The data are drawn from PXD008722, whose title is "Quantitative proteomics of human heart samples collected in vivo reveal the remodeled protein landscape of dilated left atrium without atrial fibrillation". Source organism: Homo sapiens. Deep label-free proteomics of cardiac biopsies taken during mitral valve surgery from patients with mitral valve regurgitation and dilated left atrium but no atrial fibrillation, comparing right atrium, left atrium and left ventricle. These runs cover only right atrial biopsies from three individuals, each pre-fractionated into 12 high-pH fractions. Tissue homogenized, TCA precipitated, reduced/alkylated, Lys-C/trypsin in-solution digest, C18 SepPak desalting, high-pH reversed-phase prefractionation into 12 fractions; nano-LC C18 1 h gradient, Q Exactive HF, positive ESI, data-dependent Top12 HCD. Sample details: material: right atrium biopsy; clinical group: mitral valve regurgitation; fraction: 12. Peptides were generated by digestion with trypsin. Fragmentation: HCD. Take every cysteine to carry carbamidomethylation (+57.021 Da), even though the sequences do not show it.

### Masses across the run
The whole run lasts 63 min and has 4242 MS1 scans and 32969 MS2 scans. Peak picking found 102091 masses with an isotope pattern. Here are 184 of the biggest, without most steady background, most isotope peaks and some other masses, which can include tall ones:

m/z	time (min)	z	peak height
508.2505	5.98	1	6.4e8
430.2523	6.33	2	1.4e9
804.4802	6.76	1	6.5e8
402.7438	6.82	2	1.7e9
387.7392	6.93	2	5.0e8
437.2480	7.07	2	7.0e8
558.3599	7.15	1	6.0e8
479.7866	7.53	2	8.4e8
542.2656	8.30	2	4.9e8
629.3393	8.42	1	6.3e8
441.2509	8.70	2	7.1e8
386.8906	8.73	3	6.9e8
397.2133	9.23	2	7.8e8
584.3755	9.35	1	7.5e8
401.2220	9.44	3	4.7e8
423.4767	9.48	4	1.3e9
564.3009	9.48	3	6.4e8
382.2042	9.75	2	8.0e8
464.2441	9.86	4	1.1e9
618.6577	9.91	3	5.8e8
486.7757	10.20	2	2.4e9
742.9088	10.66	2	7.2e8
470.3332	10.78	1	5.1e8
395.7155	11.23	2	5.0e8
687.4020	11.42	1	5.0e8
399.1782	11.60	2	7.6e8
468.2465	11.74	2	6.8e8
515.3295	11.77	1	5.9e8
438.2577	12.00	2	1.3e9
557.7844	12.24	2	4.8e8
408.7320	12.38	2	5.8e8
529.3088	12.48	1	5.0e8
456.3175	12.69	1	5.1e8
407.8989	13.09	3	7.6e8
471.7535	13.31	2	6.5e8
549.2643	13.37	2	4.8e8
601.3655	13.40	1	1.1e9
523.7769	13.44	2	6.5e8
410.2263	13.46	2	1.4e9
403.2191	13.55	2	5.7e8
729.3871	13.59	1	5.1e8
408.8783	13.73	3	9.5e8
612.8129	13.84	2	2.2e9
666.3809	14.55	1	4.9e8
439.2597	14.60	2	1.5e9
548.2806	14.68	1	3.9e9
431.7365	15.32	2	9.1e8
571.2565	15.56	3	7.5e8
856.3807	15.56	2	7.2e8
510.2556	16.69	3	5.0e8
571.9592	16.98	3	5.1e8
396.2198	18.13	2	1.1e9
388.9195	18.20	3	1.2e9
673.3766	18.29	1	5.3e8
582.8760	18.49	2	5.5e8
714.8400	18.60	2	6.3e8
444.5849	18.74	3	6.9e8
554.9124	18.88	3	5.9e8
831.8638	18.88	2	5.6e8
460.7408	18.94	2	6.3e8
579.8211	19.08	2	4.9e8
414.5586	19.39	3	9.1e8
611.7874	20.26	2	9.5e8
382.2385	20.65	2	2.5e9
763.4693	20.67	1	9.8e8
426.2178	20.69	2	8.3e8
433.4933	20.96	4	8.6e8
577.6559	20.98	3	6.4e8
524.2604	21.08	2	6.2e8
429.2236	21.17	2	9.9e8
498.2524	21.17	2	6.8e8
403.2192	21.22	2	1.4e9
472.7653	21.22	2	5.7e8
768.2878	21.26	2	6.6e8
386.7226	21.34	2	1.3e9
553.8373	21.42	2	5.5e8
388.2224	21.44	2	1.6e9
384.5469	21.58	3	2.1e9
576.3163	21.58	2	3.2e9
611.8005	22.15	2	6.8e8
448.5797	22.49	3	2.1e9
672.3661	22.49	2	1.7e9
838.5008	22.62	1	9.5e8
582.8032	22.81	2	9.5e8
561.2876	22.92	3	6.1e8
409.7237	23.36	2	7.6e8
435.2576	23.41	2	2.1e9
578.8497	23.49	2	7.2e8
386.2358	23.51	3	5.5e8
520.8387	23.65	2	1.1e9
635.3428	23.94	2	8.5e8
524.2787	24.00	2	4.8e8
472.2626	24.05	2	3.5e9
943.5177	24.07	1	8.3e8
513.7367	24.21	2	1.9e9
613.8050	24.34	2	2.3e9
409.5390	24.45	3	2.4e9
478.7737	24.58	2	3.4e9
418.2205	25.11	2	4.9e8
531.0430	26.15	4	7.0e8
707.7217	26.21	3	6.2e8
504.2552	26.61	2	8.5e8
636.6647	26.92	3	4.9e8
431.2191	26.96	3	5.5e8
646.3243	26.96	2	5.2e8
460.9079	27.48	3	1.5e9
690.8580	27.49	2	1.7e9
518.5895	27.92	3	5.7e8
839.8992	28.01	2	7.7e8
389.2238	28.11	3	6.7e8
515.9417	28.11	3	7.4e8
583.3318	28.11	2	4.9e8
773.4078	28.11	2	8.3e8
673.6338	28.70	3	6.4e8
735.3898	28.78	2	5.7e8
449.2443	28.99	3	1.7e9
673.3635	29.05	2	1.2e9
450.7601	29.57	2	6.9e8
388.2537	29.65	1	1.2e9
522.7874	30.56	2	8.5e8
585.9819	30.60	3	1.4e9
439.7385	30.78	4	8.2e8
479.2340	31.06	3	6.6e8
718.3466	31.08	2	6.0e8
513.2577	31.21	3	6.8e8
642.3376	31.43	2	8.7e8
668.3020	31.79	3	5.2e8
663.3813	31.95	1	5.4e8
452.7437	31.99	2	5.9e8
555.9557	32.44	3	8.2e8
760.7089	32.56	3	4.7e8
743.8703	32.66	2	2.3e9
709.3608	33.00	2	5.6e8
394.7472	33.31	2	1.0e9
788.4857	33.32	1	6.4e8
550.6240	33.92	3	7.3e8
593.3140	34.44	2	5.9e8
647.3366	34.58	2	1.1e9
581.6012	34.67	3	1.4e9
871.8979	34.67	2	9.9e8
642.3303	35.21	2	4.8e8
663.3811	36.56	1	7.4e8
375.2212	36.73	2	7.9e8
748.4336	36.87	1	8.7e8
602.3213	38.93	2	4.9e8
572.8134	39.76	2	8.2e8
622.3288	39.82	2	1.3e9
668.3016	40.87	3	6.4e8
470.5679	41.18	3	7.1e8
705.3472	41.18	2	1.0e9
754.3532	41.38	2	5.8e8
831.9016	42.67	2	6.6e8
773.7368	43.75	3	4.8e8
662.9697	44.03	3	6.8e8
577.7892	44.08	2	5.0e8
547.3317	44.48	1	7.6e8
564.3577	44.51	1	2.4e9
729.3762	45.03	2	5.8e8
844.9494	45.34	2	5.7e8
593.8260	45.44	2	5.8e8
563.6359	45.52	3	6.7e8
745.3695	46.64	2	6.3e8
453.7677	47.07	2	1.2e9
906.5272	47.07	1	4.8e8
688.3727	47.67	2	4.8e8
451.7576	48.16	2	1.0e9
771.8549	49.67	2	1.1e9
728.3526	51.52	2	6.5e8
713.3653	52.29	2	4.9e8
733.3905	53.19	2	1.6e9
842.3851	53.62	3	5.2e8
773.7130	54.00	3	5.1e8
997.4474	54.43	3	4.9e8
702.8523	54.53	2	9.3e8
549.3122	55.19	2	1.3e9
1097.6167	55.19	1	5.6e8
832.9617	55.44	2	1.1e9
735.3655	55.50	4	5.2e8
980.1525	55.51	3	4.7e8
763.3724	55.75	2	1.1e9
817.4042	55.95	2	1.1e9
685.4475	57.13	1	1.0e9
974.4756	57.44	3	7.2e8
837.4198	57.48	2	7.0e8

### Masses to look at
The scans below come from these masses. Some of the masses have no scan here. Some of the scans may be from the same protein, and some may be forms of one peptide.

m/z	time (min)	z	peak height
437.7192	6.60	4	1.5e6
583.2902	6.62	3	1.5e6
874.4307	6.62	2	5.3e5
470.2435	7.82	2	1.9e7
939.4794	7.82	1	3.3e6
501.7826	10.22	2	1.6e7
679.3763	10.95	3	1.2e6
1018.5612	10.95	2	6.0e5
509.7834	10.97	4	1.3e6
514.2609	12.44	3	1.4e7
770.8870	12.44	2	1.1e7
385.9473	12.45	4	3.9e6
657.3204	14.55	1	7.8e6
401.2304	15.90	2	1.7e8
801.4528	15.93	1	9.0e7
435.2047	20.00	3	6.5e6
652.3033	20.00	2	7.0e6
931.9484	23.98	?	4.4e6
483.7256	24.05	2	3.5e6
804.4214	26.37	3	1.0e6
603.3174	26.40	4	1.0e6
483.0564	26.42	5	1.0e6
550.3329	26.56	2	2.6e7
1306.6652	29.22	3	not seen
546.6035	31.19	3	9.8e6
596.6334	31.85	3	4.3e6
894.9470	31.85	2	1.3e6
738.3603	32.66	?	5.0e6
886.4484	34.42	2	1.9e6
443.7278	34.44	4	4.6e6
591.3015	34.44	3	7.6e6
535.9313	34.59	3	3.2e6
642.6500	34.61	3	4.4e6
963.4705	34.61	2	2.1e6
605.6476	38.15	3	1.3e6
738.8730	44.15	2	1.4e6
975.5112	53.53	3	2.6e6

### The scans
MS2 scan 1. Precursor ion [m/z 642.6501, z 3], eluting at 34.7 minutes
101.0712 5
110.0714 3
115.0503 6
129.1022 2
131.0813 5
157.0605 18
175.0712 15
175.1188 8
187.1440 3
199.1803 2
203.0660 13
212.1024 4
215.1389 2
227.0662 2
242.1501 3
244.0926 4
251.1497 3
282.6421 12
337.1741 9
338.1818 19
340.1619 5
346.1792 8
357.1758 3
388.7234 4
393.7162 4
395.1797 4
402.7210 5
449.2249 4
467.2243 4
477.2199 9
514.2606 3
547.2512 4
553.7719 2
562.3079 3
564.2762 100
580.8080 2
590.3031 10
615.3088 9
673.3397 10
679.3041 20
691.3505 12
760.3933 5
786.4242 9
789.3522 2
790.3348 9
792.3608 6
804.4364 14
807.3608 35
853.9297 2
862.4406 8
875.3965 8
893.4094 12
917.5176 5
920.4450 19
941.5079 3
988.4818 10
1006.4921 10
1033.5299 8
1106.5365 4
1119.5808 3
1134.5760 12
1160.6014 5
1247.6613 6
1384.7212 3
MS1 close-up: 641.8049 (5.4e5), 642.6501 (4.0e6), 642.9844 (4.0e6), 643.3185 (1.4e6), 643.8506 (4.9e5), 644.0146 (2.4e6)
Annotation: 101.0712 imm Q, 110.0714 imm H, 175.0712 a2, 175.1188 y1, 187.1440 internal-LT-28, 203.0660 b2, 212.1024 internal-PN, 215.1389 internal-LT, 242.1501 internal-IQ, 244.0926 internal-QD, 251.1497 internal-HL, 282.6421 y4(2+), 338.1818 y2, 340.1619 internal-PNQ, 357.1758 internal-IQD, 395.1797 y6-18(2+), 467.2243 y3, 477.2199 internal-PNQH, 547.2512 y4-17, 564.2762 y4, 590.3031 internal-PNQHL, 679.3041 y5, 691.3505 internal-PNQHLT, 789.3522 y6-18, 790.3348 y6-17, 792.3608 b7, 807.3608 y6, 853.9297 y14-17(2+), 862.4406 y14(2+), 875.3965 b8-18, 893.4094 b8, 920.4450 y7, 988.4818 b9-18, 1006.4921 b9, 1033.5299 y8, 1119.5808 b10, 1134.5760 y9, 1384.7212 y11
Interpretation: SDPNQHLTIIQDPEYR 99%
Source protein: Glycogen debranching enzyme (AGL, P35573)

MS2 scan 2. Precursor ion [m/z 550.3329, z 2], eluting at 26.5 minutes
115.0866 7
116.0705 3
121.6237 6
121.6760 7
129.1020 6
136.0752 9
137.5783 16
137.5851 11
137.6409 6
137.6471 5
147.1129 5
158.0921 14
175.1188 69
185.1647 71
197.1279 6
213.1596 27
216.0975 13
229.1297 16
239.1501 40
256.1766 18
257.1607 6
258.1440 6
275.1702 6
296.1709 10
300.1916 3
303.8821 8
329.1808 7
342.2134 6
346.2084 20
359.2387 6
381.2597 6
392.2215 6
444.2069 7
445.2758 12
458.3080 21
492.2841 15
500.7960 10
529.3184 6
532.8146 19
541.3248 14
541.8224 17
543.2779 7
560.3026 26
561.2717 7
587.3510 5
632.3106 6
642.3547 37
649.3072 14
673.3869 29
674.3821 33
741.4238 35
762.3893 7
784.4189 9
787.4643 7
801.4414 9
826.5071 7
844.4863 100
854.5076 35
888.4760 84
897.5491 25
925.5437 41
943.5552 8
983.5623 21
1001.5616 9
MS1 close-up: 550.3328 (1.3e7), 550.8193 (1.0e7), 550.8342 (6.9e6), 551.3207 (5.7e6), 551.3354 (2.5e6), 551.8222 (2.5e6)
Annotation: 158.0921 y1-17, 175.1188 y1, 229.1297 y2-17, 239.1501 b2-17, 256.1766 b2, 257.1607 b5(2+), 258.1440 internal-GIS, 296.1709 b3-17, 329.1808 y6-17(2+), 342.2134 y3-17, 359.2387 y3, 458.3080 y4, 492.2841 y9-17(2+), 500.7960 y9(2+), 541.3248 p-18(2+), 541.8224 p-17(2+), 587.3510 y5, 642.3547 b6, 674.3821 y6, 741.4238 b7, 787.4643 y7, 826.5071 a8, 844.4863 y8, 854.5076 b8, 897.5491 a9, 925.5437 b9, 983.5623 y9-17
Interpretation: VRGISEVLAR 99%
Source protein: Mitofusin-2 (MFN2, O95140)
Likely also present: VLSQIDVAQK [z=2] - 147.1129 y1, 213.1596 b2, 275.1702 y2, 300.1916 b3, 346.2084 y3, 445.2758 y4, 560.3026 y5, 673.3869 y6, 801.4414 y7, 888.4760 y8, 1001.5616 y9

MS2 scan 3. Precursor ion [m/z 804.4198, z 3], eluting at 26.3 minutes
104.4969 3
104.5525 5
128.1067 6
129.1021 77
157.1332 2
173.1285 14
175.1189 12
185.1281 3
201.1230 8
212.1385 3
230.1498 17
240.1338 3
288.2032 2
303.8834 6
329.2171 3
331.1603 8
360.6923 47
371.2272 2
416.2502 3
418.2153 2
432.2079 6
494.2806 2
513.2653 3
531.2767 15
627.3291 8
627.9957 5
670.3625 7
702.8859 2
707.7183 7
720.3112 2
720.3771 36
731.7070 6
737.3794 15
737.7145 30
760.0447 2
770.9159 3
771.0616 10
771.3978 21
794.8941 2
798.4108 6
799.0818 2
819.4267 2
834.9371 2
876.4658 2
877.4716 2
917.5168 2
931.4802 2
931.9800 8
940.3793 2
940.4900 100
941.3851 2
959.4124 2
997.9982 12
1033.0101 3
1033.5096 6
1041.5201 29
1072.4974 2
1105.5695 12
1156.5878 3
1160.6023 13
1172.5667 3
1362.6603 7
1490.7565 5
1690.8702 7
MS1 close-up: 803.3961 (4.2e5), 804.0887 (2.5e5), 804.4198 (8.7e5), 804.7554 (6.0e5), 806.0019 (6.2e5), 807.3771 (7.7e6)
Annotation: 173.1285 a2, 175.1189 y1, 201.1230 b2, 212.1385 internal-TK-18, 230.1498 internal-TK, 329.2171 b3, 331.1603 internal-KSD, 360.6923 y5(2+), 416.2502 b4, 432.2079 internal-TKSD, 494.2806 y3, 513.2653 b5-18, 531.2767 b5, 720.3771 y5, 737.3794 y18(3+), 737.7145 y18(3+) M+1, 770.9159 y12(2+), 771.0616 y19(3+), 771.3978 y19(3+) M+1, 798.4108 p-17(3+), 834.9371 y13(2+), 931.4802 y15-18(2+), 931.9800 y15-17(2+), 940.4900 y15(2+), 997.9982 y16(2+), 1033.0101 y17-17(2+), 1033.5096 y17-17(2+) M+1, 1041.5201 y17(2+), 1105.5695 y18(2+), 1690.8702 b15
Interpretation: VTKSDPNQHLTIIQDPEYRR at M+1 90%
Source protein: Glycogen debranching enzyme (AGL, P35573)

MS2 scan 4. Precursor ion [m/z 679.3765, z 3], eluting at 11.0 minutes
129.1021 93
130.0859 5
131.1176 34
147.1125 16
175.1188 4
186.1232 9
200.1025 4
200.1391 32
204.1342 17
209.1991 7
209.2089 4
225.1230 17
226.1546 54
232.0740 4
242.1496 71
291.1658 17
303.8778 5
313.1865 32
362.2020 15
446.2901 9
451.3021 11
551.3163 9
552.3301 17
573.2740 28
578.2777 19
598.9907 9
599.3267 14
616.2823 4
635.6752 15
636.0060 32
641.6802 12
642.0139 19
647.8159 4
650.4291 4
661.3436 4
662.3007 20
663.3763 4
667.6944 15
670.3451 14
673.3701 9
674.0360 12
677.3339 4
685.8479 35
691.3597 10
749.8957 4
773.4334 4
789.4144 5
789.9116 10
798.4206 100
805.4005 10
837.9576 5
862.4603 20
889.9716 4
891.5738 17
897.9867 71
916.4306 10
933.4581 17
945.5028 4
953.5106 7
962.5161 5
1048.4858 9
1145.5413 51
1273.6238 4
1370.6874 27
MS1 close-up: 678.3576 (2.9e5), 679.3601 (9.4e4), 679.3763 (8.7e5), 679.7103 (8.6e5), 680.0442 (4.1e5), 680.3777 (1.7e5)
Annotation: 129.1021 y1-18, 130.0859 y1-17, 147.1125 y1, 186.1232 y2-18, 200.1025 internal-QA, 200.1391 internal-AK, 204.1342 y2, 225.1230 b2-17, 226.1546 internal-KP, 242.1496 b2, 291.1658 y3, 313.1865 b3, 362.2020 y4, 446.2901 b8(2+), 451.3021 internal-KPKP, 552.3301 b10(2+), 573.2740 y11(2+), 578.2777 y6, 598.9907 y17(3+), 599.3267 y17(3+) M+1, 641.6802 y18(3+), 642.0139 y18(3+) M+1, 663.3763 internal-PKPKPN[Deamidated], 677.3339 y13-17(2+), 685.8479 y13(2+), 691.3597 y7, 749.8957 y14(2+), 773.4334 b14(2+), 789.4144 y15-18(2+), 789.9116 y15-17(2+), 798.4206 y15(2+), 805.4005 y8, 837.9576 b15(2+), 862.4603 y16(2+), 891.5738 b8, 897.9867 y17(2+), 916.4306 y9-17, 933.4581 y9, 945.5028 b18(2+), 953.5106 y18-17(2+), 1048.4858 y10, 1145.5413 y11, 1273.6238 y12, 1370.6874 y13
Interpretation: IQAKPKPKPN[Deamidated]QNLSEASGK 99%
Source protein: Synaptopodin (SYNPO, Q8N3V7)

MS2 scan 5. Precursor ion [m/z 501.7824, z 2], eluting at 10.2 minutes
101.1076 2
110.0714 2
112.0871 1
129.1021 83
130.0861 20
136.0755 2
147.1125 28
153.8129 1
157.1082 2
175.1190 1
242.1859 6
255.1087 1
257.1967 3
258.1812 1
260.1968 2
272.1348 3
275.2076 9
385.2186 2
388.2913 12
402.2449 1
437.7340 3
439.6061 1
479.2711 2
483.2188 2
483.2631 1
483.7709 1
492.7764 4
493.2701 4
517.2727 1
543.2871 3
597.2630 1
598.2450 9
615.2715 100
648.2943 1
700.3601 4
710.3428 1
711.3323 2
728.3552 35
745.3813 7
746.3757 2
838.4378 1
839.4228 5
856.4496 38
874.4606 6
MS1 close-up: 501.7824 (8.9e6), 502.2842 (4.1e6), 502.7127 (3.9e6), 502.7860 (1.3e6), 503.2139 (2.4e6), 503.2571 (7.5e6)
Annotation: 101.1076 imm K, 112.0871 imm R-17, 129.1021 y1-18, 130.0861 y1-17, 147.1125 y1, 242.1859 internal-LK, 255.1087 b2-17, 257.1967 y2-18, 258.1812 y2-17, 272.1348 b2, 275.2076 y2, 385.2186 b3, 388.2913 y3, 483.2188 b4-17, 492.7764 p-18(2+), 493.2701 p-17(2+), 597.2630 b5-18, 598.2450 b5-17, 615.2715 b5, 700.3601 a6, 710.3428 b6-18, 711.3323 b6-17, 728.3552 b6, 838.4378 b7-18, 839.4228 b7-17, 856.4496 b7
Interpretation: RDLDDLKK 99%
Source protein: Sodium/potassium-transporting ATPase subunit alpha-3 (ATP1A3, P13637)

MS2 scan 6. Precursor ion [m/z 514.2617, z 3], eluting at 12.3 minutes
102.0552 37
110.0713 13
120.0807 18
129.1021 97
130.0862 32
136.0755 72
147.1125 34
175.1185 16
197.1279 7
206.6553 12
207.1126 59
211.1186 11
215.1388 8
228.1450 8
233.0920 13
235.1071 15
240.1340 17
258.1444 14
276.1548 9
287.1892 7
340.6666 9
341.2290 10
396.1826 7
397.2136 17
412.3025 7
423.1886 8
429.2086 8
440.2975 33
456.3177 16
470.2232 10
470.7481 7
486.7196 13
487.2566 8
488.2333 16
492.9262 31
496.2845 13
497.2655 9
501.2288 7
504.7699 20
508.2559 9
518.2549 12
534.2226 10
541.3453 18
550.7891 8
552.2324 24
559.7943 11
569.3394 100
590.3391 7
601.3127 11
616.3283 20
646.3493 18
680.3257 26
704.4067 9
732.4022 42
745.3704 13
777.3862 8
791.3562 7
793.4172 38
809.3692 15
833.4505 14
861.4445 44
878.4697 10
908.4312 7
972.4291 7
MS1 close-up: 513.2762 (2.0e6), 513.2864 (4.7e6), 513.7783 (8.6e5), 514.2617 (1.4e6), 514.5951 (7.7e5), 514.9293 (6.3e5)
Annotation: 102.0552 imm E, 129.1021 y1-18, 130.0862 y1-17, 136.0755 imm Y, 147.1125 y1, 211.1186 b2-17, 228.1450 b2, 258.1444 y2-18, 276.1548 y2, 340.6666 y5(2+), 341.2290 b3, 396.1826 y6-18(2+), 412.3025 a4, 423.1886 y3, 440.2975 b4, 486.7196 y7(2+), 488.2333 y4-64, 492.9262 p-64(3+), 508.2559 p-18(3+), 534.2226 y4-18, 541.3453 a5, 550.7891 b9-18(2+), 552.2324 y4, 559.7943 b9(2+), 569.3394 b5, 616.3283 y5-64, 680.3257 y5, 704.4067 a6, 732.4022 b6, 745.3704 y6-64, 791.3562 y6-18, 809.3692 y6, 833.4505 a7, 861.4445 b7, 908.4312 y7-64, 972.4291 y7
Interpretation: ARIVEYEKEM[Oxidation]EK 99%
Source protein: ATP synthase peripheral stalk subunit d, mitochondrial (ATP5PD, O75947)

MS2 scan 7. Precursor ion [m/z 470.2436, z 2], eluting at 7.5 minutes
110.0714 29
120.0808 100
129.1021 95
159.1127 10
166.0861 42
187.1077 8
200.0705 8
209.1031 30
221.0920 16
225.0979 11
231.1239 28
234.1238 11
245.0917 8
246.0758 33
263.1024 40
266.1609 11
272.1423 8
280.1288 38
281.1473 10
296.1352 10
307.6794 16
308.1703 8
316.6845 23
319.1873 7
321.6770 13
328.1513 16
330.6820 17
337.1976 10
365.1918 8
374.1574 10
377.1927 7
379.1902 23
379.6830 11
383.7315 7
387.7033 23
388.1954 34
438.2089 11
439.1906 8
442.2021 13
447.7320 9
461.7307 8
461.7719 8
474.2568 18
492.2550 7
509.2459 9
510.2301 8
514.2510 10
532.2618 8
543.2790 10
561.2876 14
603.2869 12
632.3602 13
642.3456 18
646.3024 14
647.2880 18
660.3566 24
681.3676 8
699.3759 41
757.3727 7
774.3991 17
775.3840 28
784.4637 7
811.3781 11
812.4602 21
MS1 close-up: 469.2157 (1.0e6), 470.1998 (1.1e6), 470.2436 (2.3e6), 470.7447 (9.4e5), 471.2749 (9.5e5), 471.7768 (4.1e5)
Annotation: 110.0714 imm H, 120.0808 imm F, 159.1127 internal-SV-28, 166.0861 y1, 187.1077 internal-SV, 209.1031 internal-HA, 225.0979 internal-HS, 263.1024 y2-17, 266.1609 b2, 272.1423 b5-18(2+), 280.1288 y2, 281.1473 b5(2+), 296.1352 internal-AHS, 319.1873 b3-18, 321.6770 b6-18(2+), 330.6820 b6(2+), 337.1976 b3, 387.7033 b7(2+), 438.2089 internal-HSVN, 461.7307 p-17(2+), 474.2568 b4, 543.2790 b5-18, 561.2876 b5, 603.2869 y5, 632.3602 a6, 642.3456 b6-18, 660.3566 b6, 757.3727 b7-17, 774.3991 b7, 811.3781 y7
Interpretation: KHAHSVNF 99%
Source protein: PDZ and LIM domain protein 5 (PDLIM5, Q96HC4)

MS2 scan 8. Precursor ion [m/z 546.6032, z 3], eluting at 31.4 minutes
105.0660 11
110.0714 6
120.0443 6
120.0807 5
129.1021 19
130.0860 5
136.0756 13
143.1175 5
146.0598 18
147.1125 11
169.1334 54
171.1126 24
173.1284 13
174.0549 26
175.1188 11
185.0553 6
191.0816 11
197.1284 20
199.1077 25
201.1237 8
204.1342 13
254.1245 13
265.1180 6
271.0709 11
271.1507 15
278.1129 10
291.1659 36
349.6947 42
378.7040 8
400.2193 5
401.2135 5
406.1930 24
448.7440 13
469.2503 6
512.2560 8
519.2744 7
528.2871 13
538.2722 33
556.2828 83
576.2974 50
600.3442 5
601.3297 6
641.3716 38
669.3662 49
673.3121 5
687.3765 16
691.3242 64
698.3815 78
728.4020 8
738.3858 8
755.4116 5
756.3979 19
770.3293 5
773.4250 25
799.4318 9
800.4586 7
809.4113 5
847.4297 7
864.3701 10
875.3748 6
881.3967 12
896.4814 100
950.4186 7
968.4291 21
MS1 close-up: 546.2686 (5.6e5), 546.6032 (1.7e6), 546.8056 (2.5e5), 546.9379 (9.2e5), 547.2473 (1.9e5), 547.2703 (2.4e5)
Annotation: no assignments
Interpretation: unidentified

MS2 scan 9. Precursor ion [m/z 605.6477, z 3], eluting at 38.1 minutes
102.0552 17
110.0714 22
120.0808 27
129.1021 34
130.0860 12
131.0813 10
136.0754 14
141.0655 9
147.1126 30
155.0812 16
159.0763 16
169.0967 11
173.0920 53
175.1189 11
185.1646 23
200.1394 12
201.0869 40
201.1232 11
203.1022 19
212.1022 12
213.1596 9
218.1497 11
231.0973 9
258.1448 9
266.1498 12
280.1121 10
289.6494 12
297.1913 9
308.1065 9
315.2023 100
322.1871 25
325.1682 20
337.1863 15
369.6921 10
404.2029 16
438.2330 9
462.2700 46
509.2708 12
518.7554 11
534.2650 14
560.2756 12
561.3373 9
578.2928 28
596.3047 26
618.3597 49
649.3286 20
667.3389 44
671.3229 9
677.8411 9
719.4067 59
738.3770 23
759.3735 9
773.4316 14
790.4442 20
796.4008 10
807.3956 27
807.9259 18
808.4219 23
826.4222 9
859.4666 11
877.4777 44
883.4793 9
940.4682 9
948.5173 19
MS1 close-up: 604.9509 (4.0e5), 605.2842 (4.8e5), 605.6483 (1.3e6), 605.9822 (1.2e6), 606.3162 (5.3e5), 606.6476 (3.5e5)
Annotation: 102.0552 imm E, 120.0808 imm F, 129.1021 y1-18, 130.0860 y1-17, 131.0813 internal-AS-28, 141.0655 internal-AS-18, 147.1126 y1, 159.0763 internal-AS, 169.0967 internal-PA, 173.0920 a2, 200.1394 y2-18, 201.0869 b2, 201.1232 y2-17, 218.1497 y2, 258.1448 internal-TGV, 266.1498 internal-PPA, 297.1913 y3-18, 315.2023 y3, 337.1863 internal-PPAA, 438.2330 internal-PPAAT, 462.2700 y4, 509.2708 internal-PPAATA, 561.3373 y5, 618.3597 y6, 719.4067 y7, 790.4442 y8, 807.9259 y18(2+), 808.4219 y18(2+) M+1, 859.4666 y9-18, 877.4777 y9, 948.5173 y10
Interpretation: AEPPAATASAASATGVFPAK 99%
Source protein: Cardiotrophin-1 (CTF1, Q16619)

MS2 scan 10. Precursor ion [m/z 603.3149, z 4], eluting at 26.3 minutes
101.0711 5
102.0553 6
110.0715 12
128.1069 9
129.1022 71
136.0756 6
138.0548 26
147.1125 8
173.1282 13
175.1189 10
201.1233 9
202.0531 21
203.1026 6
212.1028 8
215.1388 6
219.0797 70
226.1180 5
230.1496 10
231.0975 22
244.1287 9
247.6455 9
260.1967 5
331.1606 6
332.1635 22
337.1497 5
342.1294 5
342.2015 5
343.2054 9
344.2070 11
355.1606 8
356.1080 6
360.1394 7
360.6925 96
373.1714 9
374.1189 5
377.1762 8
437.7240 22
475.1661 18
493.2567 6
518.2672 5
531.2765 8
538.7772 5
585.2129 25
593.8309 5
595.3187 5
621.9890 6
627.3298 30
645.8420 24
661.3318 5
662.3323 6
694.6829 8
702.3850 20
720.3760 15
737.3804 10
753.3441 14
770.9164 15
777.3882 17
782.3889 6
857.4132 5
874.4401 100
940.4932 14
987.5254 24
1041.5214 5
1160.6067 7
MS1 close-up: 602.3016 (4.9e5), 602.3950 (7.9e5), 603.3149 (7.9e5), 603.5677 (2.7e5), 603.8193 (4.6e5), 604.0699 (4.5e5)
Annotation: 101.0711 imm Q, 102.0553 imm E, 110.0715 imm H, 136.0756 imm Y, 173.1282 a2, 175.1189 y1, 201.1233 b2, 247.6455 y3(2+), 331.1606 internal-KSD, 342.1294 internal-DPE, 360.6925 y5(2+), 531.2765 b5, 538.7772 y8(2+), 595.3187 y9(2+), 627.3298 y15(3+), 645.8420 y10(2+), 694.6829 y17(3+), 702.3850 y11(2+), 720.3760 y5, 737.3804 y18(3+), 770.9164 y12(2+), 940.4932 y15(2+), 1041.5214 y17(2+)
Interpretation: VTKSDPNQHLTIIQDPEYRR 99%
Source protein: Glycogen debranching enzyme (AGL, P35573)

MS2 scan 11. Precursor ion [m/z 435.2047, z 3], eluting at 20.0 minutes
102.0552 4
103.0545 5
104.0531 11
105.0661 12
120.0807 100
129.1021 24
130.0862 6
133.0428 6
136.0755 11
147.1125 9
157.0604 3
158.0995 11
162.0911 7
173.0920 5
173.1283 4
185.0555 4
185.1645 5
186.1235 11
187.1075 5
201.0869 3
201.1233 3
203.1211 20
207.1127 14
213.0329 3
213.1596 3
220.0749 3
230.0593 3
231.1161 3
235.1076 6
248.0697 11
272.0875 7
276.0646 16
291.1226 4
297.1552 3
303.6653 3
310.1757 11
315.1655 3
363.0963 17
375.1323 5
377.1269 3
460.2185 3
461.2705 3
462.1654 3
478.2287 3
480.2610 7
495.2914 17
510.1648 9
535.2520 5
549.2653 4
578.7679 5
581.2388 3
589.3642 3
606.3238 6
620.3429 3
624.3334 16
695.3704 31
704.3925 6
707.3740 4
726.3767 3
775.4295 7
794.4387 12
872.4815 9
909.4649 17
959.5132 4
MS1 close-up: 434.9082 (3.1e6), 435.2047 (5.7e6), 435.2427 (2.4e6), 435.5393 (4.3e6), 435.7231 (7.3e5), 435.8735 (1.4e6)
Annotation: 102.0552 imm E, 120.0807 imm F, 129.1021 y1-18, 130.0862 y1-17, 133.0428 imm C(cam), 136.0755 imm Y, 147.1125 y1, 173.0920 internal-AE-28, 186.1235 internal-GK, 201.0869 internal-AE, 207.1127 a2, 220.0749 internal-SC-28, 230.0593 internal-SC-18, 235.1076 b2, 248.0697 internal-SC, 276.0646 internal-CD, 297.1552 internal-EGK-18, 303.6653 y5-18(2+), 310.1757 y2, 315.1655 internal-EGK, 363.0963 internal-SCD, 375.1323 internal-CDV, 377.1269 b3-18, 462.1654 internal-SCDV, 478.2287 internal-EGKY, 495.2914 y4, 510.1648 b4, 535.2520 y9(2+), 578.7679 y10(2+), 606.3238 y5-18, 624.3334 y5, 695.3704 y6, 794.4387 y7, 909.4649 y8
Interpretation: FSCDVAEGKYK 99%
Source protein: Glycogen debranching enzyme (AGL, P35573)

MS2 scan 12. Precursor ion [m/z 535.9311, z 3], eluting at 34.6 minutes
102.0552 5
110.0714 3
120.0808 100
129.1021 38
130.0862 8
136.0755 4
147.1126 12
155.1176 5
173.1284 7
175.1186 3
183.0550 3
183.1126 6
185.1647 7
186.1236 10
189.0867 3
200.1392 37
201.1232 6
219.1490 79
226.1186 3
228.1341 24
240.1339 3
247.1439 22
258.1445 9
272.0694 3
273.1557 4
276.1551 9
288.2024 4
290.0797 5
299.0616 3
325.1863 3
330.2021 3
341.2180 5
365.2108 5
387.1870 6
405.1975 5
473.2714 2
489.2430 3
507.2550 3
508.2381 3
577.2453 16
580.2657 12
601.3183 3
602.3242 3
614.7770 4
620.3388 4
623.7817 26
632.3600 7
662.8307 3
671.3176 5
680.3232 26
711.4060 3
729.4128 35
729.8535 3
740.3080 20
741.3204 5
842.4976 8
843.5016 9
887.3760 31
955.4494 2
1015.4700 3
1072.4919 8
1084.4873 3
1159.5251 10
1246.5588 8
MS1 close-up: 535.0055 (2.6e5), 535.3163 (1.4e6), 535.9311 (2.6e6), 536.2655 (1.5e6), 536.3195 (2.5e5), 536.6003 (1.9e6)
Annotation: 102.0552 imm E, 120.0808 imm F, 129.1021 y1-18, 130.0862 y1-17, 136.0755 imm Y, 147.1126 y1, 173.1284 internal-LS-28, 183.1126 internal-LS-18, 186.1236 internal-GK, 201.1232 internal-LS, 219.1490 a2, 247.1439 b2, 258.1445 y2-18, 273.1557 internal-SGK, 276.1551 y2, 387.1870 y3-18, 405.1975 y3, 508.2381 y8(2+), 577.2453 y5, 580.2657 y10(2+), 614.7770 y11-18(2+), 623.7817 y11(2+), 671.3176 y12-18(2+), 680.3232 y12(2+), 729.8535 y13(2+), 740.3080 y6, 887.3760 y7, 1015.4700 y8, 1072.4919 y9, 1159.5251 y10, 1246.5588 y11
Interpretation: FVLSSGKFYGDEEK 99%
Source protein: Calreticulin (CALR, P27797)
Likely also present: NIIPPLSSTK [z=2] - 228.1341 b2, 341.2180 b3, 632.3600 y6, 729.4128 y7, 842.4976 y8

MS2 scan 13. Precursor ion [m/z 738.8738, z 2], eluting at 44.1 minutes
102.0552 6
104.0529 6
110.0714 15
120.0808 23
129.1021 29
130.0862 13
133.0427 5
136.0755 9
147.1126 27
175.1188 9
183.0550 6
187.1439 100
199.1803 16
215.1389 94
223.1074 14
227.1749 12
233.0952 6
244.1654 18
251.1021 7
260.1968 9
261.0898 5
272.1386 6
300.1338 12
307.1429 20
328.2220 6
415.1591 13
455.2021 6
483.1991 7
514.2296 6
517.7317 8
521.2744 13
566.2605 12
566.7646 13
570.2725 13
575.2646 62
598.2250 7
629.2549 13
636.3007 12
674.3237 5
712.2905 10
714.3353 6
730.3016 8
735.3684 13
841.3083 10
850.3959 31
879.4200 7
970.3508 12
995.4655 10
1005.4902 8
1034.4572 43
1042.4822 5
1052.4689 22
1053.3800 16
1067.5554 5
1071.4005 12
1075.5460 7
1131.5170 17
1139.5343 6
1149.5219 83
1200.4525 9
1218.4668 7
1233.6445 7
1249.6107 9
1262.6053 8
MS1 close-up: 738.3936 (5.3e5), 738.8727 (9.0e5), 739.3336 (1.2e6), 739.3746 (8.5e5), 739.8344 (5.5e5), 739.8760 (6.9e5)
Annotation: 129.1021 y1-18, 130.0862 y1-17, 133.0427 imm C(cam), 147.1126 y1, 187.1439 a2, 199.1803 internal-II-28, 215.1389 b2, 227.1749 internal-II, 272.1386 internal-PW[Oxidation]-28, 300.1338 internal-PW[Oxidation], 307.1429 y2, 328.2220 b3, 415.1591 internal-PW[Oxidation]D, 514.2296 internal-PW[Oxidation]DV, 517.7317 y8-18(2+), 521.2744 y4, 566.2605 y9-18(2+), 566.7646 y9-18(2+) M+1, 575.2646 y9(2+), 629.2549 internal-PW[Oxidation]DVD, 636.3007 y5, 730.3016 internal-PW[Oxidation]DVDT, 735.3684 y6, 850.3959 y7, 1034.4572 y8-18, 1052.4689 y8, 1131.5170 y9-18, 1149.5219 y9, 1262.6053 y10
Interpretation: TIIPW[Oxidation]DVDTICK 90%
Source protein: 2-oxoisovalerate dehydrogenase subunit beta, mitochondrial (BCKDHB, P21953)

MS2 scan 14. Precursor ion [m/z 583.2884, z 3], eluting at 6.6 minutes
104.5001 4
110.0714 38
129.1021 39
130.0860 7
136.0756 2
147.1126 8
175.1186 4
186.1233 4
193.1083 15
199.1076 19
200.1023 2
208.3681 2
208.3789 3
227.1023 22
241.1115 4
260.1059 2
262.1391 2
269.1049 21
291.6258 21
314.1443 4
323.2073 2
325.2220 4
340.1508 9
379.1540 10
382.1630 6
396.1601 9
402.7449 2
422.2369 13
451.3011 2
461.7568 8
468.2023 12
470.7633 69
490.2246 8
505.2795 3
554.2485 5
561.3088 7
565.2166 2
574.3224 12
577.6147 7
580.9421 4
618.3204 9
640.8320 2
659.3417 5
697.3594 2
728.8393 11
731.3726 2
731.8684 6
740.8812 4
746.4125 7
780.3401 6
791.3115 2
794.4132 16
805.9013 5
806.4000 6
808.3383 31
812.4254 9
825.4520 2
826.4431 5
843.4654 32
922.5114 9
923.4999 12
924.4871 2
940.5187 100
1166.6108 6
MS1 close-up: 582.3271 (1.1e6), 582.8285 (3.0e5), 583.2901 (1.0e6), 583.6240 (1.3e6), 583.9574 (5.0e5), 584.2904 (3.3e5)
Annotation: 110.0714 imm H, 129.1021 y1-18, 130.0860 y1-17, 147.1126 y1, 199.1076 internal-PE-28, 200.1023 internal-QA, 227.1023 internal-PE, 241.1115 a2, 260.1059 internal-MQ, 262.1391 y2, 269.1049 b2, 291.6258 b5(2+), 314.1443 internal-QAN, 323.2073 internal-PPK, 340.1508 b6(2+), 379.1540 b3-18, 396.1601 b7-17(2+), 422.2369 y7(2+), 451.3011 internal-PPKK, 461.7568 y8-18(2+), 468.2023 b4, 470.7633 y8(2+), 490.2246 y4, 565.2166 b5-17, 577.6147 p-17(3+), 618.3204 y5, 640.8320 y11(2+), 697.3594 internal-PKKNND, 731.3726 y13-18(2+), 731.8684 y13-17(2+), 746.4125 y6, 780.3401 a7, 791.3115 b7-17, 805.9013 y14(2+), 806.4000 y14(2+) M+1, 808.3383 b7, 825.4520 y7-18, 826.4431 y7-17, 843.4654 y7, 922.5114 y8-18, 923.4999 y8-17, 940.5187 y8, 1166.6108 y10
Interpretation: HMQANPEPPKKNNDK 99%
Source protein: Ras suppressor protein 1 (RSU1, Q15404)

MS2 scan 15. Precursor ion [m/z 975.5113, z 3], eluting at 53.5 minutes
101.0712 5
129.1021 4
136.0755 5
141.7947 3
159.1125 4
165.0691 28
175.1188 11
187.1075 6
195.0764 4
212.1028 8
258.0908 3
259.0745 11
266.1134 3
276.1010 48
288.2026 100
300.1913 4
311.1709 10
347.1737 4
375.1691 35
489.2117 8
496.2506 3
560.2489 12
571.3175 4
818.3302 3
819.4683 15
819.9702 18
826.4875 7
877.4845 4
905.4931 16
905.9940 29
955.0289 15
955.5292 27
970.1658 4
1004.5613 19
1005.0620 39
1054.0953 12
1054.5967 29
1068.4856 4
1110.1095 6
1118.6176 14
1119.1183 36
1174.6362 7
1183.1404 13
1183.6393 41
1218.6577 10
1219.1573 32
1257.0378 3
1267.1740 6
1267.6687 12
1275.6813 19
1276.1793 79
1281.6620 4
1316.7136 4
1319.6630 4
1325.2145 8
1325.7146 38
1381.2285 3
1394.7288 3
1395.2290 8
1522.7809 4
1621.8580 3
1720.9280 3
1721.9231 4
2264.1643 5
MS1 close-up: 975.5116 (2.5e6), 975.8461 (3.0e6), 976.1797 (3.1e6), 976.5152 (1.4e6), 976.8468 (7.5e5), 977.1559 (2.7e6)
Annotation: 101.0712 imm Q, 175.1188 y1, 212.1028 b2-64, 258.0908 b2-18, 259.0745 b2-17, 276.1010 b2, 288.2026 y2, 311.1709 b3-64, 347.1737 a3, 375.1691 b3, 489.2117 b4, 496.2506 b5-64, 560.2489 b5, 571.3175 y5, 818.3302 b7, 819.4683 y15(2+), 819.9702 y15(2+) M+1, 826.4875 y7, 905.4931 y17(2+), 905.9940 y17(2+) M+1, 955.0289 y18(2+), 955.5292 y18(2+) M+1, 1004.5613 y19(2+), 1005.0620 y19(2+) M+1, 1054.0953 y20(2+), 1054.5967 y20(2+) M+1, 1110.1095 y21-17(2+), 1118.6176 y21(2+), 1119.1183 y21(2+) M+1, 1183.1404 y22(2+), 1218.6577 y23(2+), 1267.1740 y24-17(2+), 1267.6687 y24-17(2+) M+1, 1275.6813 y24(2+), 1325.2145 y25(2+)
Interpretation: M[Oxidation]QVNAEEVVVGDLVEIKGGDRVPADLR 99%
Source protein: Sodium/potassium-transporting ATPase subunit alpha-3 (ATP1A3, P13637)

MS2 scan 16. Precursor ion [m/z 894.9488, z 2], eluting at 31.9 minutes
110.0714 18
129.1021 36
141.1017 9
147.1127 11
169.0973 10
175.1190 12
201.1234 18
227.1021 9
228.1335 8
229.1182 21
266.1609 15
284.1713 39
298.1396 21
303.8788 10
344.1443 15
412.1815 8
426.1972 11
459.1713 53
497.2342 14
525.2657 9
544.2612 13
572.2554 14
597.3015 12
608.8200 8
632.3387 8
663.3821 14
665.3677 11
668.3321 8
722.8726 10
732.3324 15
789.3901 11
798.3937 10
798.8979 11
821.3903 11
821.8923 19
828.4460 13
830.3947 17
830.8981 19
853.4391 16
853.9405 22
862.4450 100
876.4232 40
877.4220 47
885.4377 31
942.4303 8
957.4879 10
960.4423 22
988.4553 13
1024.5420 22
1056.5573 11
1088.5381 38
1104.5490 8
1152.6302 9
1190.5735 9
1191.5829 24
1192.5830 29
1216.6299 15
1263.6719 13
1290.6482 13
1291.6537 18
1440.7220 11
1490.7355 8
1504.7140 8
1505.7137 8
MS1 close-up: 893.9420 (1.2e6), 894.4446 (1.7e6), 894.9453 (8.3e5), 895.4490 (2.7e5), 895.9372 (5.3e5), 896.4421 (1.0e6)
Annotation: 110.0714 imm H, 129.1021 y1-18, 147.1127 y1, 201.1234 a2, 229.1182 b2, 266.1609 y2-18, 284.1713 y2, 344.1443 b3, 459.1713 b4, 497.2342 y4-17, 544.2612 a5, 572.2554 b5, 597.3015 y5-64, 608.8200 y10(2+), 665.3677 y11(2+), 668.3321 y6-64, 722.8726 y12(2+), 732.3324 y6, 821.3903 b14(2+), 821.8923 b14(2+) M+1, 828.4460 b7, 862.4450 p-64(2+), 885.4377 p-18(2+), 942.4303 y8-18, 957.4879 b8, 960.4423 y8, 1024.5420 y9-64, 1056.5573 b9, 1088.5381 y9, 1152.6302 y10-64, 1216.6299 y10, 1440.7220 b13-64, 1504.7140 b13, 1505.7137 b13 M+1
Interpretation: DLDDLKKEVAM[Oxidation]TEHK at M+1 99%
Source protein: Sodium/potassium-transporting ATPase subunit alpha-3 (ATP1A3, P13637)

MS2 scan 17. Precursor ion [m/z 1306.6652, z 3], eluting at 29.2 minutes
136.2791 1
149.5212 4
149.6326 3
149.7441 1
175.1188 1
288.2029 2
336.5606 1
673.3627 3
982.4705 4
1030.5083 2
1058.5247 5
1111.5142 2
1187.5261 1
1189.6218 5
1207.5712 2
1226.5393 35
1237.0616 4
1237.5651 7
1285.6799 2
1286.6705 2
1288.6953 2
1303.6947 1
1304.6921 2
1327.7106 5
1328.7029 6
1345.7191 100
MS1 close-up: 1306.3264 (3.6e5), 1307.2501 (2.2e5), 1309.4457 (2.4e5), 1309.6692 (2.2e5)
Annotation: no assignments
Interpretation: none found

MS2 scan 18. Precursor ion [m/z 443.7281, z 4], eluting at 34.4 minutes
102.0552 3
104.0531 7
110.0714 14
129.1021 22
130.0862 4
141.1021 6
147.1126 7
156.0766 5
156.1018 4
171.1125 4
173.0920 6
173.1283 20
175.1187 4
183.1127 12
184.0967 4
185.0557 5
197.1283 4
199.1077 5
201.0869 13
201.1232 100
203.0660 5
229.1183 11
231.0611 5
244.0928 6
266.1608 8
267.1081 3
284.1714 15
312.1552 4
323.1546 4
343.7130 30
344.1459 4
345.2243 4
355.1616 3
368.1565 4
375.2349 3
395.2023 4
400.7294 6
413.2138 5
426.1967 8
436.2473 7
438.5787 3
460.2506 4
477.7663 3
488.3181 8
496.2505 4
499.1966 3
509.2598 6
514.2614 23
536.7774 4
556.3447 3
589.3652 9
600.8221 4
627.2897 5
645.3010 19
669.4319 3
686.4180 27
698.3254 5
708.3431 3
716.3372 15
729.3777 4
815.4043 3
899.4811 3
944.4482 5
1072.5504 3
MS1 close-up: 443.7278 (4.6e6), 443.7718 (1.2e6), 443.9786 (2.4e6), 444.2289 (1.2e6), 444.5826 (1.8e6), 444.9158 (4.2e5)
Annotation: 102.0552 imm E, 104.0531 imm M, 110.0714 imm H, 129.1021 y1-18, 130.0862 y1-17, 147.1126 y1, 171.1125 internal-VA, 201.1232 a2, 203.0660 internal-DD-28, 229.1183 b2, 231.0611 internal-DD, 266.1608 y2-18, 267.1081 internal-EH, 284.1714 y2, 323.1546 y5(2+), 344.1459 b3, 368.1565 internal-TEH, 395.2023 y3-18, 413.2138 y3, 438.5787 y11(3+), 496.2505 y4-18, 499.1966 internal-MTEH, 514.2614 y4, 536.7774 y9(2+), 600.8221 y10(2+), 627.2897 y5-18, 645.3010 y5, 698.3254 y6-18, 716.3372 y6, 815.4043 y7, 944.4482 y8, 1072.5504 y9
Interpretation: DLDDLKKEVAMTEHK 99%
Source protein: Sodium/potassium-transporting ATPase subunit alpha-3 (ATP1A3, P13637)

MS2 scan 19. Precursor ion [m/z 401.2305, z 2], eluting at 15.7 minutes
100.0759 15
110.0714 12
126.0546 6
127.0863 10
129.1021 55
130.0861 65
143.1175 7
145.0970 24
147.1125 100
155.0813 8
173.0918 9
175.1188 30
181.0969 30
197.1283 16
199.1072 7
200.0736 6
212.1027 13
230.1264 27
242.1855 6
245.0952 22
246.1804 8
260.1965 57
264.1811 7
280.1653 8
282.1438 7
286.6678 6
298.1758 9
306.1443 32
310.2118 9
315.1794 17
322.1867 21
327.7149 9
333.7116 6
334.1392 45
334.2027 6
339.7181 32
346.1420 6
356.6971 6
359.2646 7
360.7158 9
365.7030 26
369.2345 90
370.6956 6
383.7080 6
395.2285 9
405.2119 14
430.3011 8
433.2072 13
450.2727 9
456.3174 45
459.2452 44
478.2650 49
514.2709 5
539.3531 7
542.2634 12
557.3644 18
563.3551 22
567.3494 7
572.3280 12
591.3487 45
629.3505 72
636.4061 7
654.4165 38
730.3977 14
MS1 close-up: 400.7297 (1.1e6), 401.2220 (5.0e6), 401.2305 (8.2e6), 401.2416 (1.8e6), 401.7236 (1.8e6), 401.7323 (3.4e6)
Annotation: 129.1021 y1-18, 130.0861 y1-17, 147.1125 y1, 181.0969 b2-64, 242.1855 y2-18, 245.0952 b2, 260.1965 y2, 280.1653 internal-TPV-18, 282.1438 b3-64, 298.1758 internal-TPV, 310.2118 internal-PVI, 327.7149 y6(2+), 346.1420 b3, 359.2646 y3, 395.2285 internal-PTPV, 456.3174 y4, 478.2650 b5-64, 514.2709 a5, 539.3531 y5-18, 542.2634 b5, 557.3644 y5, 591.3487 b6-64, 636.4061 y6-18, 654.4165 y6
Interpretation: M[Oxidation]PTPVIK 99%
Source protein: Fumarate hydratase, mitochondrial (FH, P07954)

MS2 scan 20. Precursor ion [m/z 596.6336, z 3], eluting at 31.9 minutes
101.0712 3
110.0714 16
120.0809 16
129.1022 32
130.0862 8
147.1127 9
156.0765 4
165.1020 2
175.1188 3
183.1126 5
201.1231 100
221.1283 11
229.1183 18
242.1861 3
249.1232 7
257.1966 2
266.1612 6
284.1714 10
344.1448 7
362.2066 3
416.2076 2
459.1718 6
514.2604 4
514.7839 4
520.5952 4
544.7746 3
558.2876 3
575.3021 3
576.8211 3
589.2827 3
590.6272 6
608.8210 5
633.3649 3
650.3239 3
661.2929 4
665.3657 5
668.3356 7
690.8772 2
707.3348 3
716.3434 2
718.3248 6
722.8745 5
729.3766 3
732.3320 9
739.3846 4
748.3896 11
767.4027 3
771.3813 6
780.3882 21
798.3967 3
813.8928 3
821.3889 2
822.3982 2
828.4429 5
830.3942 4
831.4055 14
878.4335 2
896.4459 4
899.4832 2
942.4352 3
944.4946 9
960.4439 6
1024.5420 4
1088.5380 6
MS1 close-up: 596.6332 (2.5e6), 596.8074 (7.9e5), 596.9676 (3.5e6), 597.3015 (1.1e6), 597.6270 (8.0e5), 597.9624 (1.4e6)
Against scan 18, the neutral mass is about 16.00 Da heavier. The peaks in common include scan 18's b2, b3, y1, y2 and y4. Shifted by that mass: scan 18's y5 to 661.2929, y6 to 732.3320, y7 to 831.4055, y8 to 960.4439, y9 to 1088.5380.
Annotation: 110.0714 imm H, 129.1022 y1-18, 130.0862 y1-17, 147.1127 y1, 201.1231 a2, 229.1183 b2, 242.1861 internal-LK, 249.1232 y4-17(2+), 257.1966 internal-KK, 266.1612 y2-18, 284.1714 y2, 344.1448 b3, 416.2076 y7(2+), 459.1718 b4, 514.2604 y4, 520.5952 y13(3+), 544.7746 y9(2+), 558.2876 y14(3+), 575.3021 p-64(3+), 576.8211 y10-64(2+), 590.6272 p-18(3+), 608.8210 y10(2+), 633.3649 y11-64(2+), 661.2929 y5, 665.3657 y11(2+), 668.3356 y6-64, 690.8772 y12-64(2+), 722.8745 y12(2+), 732.3320 y6, 748.3896 y13-64(2+), 767.4027 y7-64, 771.3813 y13-18(2+), 780.3882 y13(2+), 821.3889 b14(2+), 828.4429 b7, 831.4055 y7, 896.4459 y8-64, 942.4352 y8-18, 960.4439 y8, 1024.5420 y9-64, 1088.5380 y9
Interpretation: DLDDLKKEVAM[Oxidation]TEHK 99%
Source protein: Sodium/potassium-transporting ATPase subunit alpha-3 (ATP1A3, P13637)
Likely also present: TFLLEYHNR [z=2] - 175.1188 y1, 362.2066 b3, 589.2827 y4, 718.3248 y5, 944.4946 y7

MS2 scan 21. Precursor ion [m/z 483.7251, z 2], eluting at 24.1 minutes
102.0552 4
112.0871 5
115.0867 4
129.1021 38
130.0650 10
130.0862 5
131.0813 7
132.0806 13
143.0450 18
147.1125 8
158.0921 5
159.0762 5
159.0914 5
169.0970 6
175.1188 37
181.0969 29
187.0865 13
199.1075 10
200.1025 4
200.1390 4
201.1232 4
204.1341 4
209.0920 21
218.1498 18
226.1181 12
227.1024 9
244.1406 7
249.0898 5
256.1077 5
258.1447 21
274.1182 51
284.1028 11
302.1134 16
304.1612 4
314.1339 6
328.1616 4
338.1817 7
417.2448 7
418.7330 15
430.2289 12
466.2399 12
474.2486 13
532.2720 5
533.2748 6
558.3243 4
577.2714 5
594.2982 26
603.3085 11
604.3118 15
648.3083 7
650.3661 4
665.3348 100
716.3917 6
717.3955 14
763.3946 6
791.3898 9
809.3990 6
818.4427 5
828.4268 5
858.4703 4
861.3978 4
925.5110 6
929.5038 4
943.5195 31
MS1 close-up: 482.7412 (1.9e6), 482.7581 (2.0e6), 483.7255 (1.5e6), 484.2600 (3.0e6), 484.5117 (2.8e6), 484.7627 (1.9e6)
Annotation: 112.0871 imm R-17, 158.0921 y1-17, 159.0914 imm W, 175.1188 y1, 274.1182 a2, 284.1028 b2-18, 302.1134 b2, 328.1616 internal-AQQ, 338.1817 y2, 466.2399 y3, 577.2714 y4-17, 594.2982 y4, 648.3083 y5-17, 665.3348 y5
Interpretation: DWAQQYR 98%
Source protein: Transmembrane protein 143 (TMEM143, Q96AN5)

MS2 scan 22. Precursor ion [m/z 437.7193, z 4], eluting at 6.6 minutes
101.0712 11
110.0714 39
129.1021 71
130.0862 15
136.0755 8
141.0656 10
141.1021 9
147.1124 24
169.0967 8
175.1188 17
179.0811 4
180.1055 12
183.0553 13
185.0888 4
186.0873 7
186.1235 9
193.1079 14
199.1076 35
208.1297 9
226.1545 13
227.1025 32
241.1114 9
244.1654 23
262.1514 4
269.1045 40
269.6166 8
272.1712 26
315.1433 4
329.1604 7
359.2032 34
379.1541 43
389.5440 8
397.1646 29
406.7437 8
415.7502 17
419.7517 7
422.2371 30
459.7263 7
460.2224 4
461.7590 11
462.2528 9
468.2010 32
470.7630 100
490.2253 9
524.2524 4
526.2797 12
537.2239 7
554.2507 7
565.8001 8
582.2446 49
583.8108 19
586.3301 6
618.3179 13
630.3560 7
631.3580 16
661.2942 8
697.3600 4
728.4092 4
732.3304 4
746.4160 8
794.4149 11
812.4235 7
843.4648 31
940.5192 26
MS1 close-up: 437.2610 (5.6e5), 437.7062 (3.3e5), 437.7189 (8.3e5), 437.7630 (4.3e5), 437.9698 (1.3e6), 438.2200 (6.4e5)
The same neutral mass as scan 14, at another charge and at about the same time. The peaks in common include that scan's y1, y4, y5, y6, y7, y7(2+), y8 and y8(2+).
Annotation: 101.0712 imm Q, 110.0714 imm H, 129.1021 y1-18, 130.0862 y1-17, 147.1124 y1, 186.0873 internal-AN, 199.1076 internal-PE-28, 226.1545 internal-PK, 227.1025 internal-PE, 241.1114 a2, 269.1045 b2, 379.1541 b3-18, 389.5440 y10(3+), 397.1646 b3, 422.2371 y7(2+), 461.7590 y8-18(2+), 462.2528 y8-17(2+), 468.2010 b4, 470.7630 y8(2+), 490.2253 y4, 526.2797 y9-18(2+), 554.2507 a5, 582.2446 b5, 583.8108 y10(2+), 618.3179 y5, 697.3600 internal-PKKNND, 728.4092 y6-18, 746.4160 y6, 843.4648 y7, 940.5192 y8
Interpretation: HMQANPEPPKKNNDK 99%
Source protein: Ras suppressor protein 1 (RSU1, Q15404)

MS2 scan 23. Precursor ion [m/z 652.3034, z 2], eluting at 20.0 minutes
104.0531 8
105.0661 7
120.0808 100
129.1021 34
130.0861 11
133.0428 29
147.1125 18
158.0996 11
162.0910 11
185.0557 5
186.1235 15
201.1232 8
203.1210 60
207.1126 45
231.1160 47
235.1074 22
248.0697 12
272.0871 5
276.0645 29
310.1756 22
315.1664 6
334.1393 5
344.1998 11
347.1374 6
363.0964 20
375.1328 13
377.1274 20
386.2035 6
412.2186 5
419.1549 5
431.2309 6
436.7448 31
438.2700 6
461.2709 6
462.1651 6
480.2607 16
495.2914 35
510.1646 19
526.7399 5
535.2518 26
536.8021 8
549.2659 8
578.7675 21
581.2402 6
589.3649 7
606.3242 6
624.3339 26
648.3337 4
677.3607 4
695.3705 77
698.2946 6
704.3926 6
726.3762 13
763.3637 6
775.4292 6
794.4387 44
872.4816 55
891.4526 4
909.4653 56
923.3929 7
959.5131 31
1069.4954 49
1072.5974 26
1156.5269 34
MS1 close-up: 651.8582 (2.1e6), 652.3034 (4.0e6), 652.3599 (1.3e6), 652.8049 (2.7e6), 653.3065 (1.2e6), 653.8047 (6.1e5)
The same neutral mass as scan 11, at another charge and at about the same time. Shared peaks include that scan's y2, y4, y5, y6, y7, y8, y9(2+) and y10(2+).
Annotation: 120.0808 imm F, 129.1021 y1-18, 130.0861 y1-17, 133.0428 imm C(cam), 147.1125 y1, 186.1235 internal-GK, 207.1126 a2, 235.1074 b2, 248.0697 internal-SC, 276.0645 internal-CD, 310.1756 y2, 315.1664 internal-EGK, 363.0964 internal-SCD, 375.1328 internal-CDV, 377.1274 b3-18, 386.2035 internal-AEGK, 438.2700 y3, 462.1651 internal-SCDV, 495.2914 y4, 510.1646 b4, 526.7399 y9-17(2+), 535.2518 y9(2+), 578.7675 y10(2+), 606.3242 y5-18, 624.3339 y5, 677.3607 y6-18, 695.3705 y6, 794.4387 y7, 891.4526 y8-18, 909.4653 y8, 1069.4954 y9, 1156.5269 y10
Interpretation: FSCDVAEGKYK 99%
Source protein: Glycogen debranching enzyme (AGL, P35573)

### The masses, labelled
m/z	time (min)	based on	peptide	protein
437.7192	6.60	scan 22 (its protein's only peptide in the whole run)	HMQANPEPPKKNNDK	RSU1 (rests on one peptide)
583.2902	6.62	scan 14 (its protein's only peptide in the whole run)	HMQANPEPPKKNNDK	RSU1 (rests on one peptide)
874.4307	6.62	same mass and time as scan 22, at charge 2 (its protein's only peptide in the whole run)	HMQANPEPPKKNNDK	RSU1 (rests on one peptide)
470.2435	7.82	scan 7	KHAHSVNF	PDLIM5
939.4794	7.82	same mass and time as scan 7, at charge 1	KHAHSVNF	PDLIM5
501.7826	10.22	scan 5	RDLDDLKK	ATP1A3
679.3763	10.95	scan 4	IQAKPKPKPN[Deamidated]QNLSEASGK	SYNPO
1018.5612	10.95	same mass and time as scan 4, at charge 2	IQAKPKPKPN[Deamidated]QNLSEASGK	SYNPO
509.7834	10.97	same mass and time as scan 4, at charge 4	IQAKPKPKPN[Deamidated]QNLSEASGK	SYNPO
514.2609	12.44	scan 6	ARIVEYEKEM[Oxidation]EK	ATP5PD
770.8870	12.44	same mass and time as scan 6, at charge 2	ARIVEYEKEM[Oxidation]EK	ATP5PD
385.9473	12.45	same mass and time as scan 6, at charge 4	ARIVEYEKEM[Oxidation]EK	ATP5PD
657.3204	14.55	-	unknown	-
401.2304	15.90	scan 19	M[Oxidation]PTPVIK	FH
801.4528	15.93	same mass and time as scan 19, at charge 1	M[Oxidation]PTPVIK	FH
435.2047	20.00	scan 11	FSCDVAEGKYK	AGL
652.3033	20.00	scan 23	FSCDVAEGKYK	AGL
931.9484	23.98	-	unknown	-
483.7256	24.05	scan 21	DWAQQYR	TMEM143
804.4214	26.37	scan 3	VTKSDPNQHLTIIQDPEYRR at M+1	AGL
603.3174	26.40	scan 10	VTKSDPNQHLTIIQDPEYRR	AGL
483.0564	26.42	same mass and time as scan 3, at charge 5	VTKSDPNQHLTIIQDPEYRR at M+1	AGL
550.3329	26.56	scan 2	VRGISEVLAR	MFN2
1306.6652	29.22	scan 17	unknown	-
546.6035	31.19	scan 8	unknown	-
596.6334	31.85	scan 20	DLDDLKKEVAM[Oxidation]TEHK	ATP1A3
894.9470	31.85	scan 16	DLDDLKKEVAM[Oxidation]TEHK at M+1	ATP1A3
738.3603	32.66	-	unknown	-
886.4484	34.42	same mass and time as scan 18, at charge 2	DLDDLKKEVAMTEHK	ATP1A3
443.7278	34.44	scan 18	DLDDLKKEVAMTEHK	ATP1A3
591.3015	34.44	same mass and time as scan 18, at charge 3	DLDDLKKEVAMTEHK	ATP1A3
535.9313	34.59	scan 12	FVLSSGKFYGDEEK	CALR
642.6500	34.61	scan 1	SDPNQHLTIIQDPEYR	AGL
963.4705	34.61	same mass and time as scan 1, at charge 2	SDPNQHLTIIQDPEYR	AGL
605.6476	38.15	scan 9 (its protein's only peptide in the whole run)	AEPPAATASAASATGVFPAK	CTF1 (rests on one peptide)
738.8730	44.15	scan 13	TIIPW[Oxidation]DVDTICK	BCKDHB
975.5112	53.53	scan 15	M[Oxidation]QVNAEEVVVGDLVEIKGGDRVPADLR	ATP1A3

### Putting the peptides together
- Scans 1, 3, 10, 11 and 23: 3 peptides of Glycogen debranching enzyme (AGL, P35573). These scans cover residues 257-267 and 324-343 of its 1532 residues.
- Scans 5, 15, 16, 18 and 20: 3 peptides of Sodium/potassium-transporting ATPase subunit alpha-3 (ATP1A3, P13637). These scans cover residues 20-35 and 168-194 of its 1013 residues.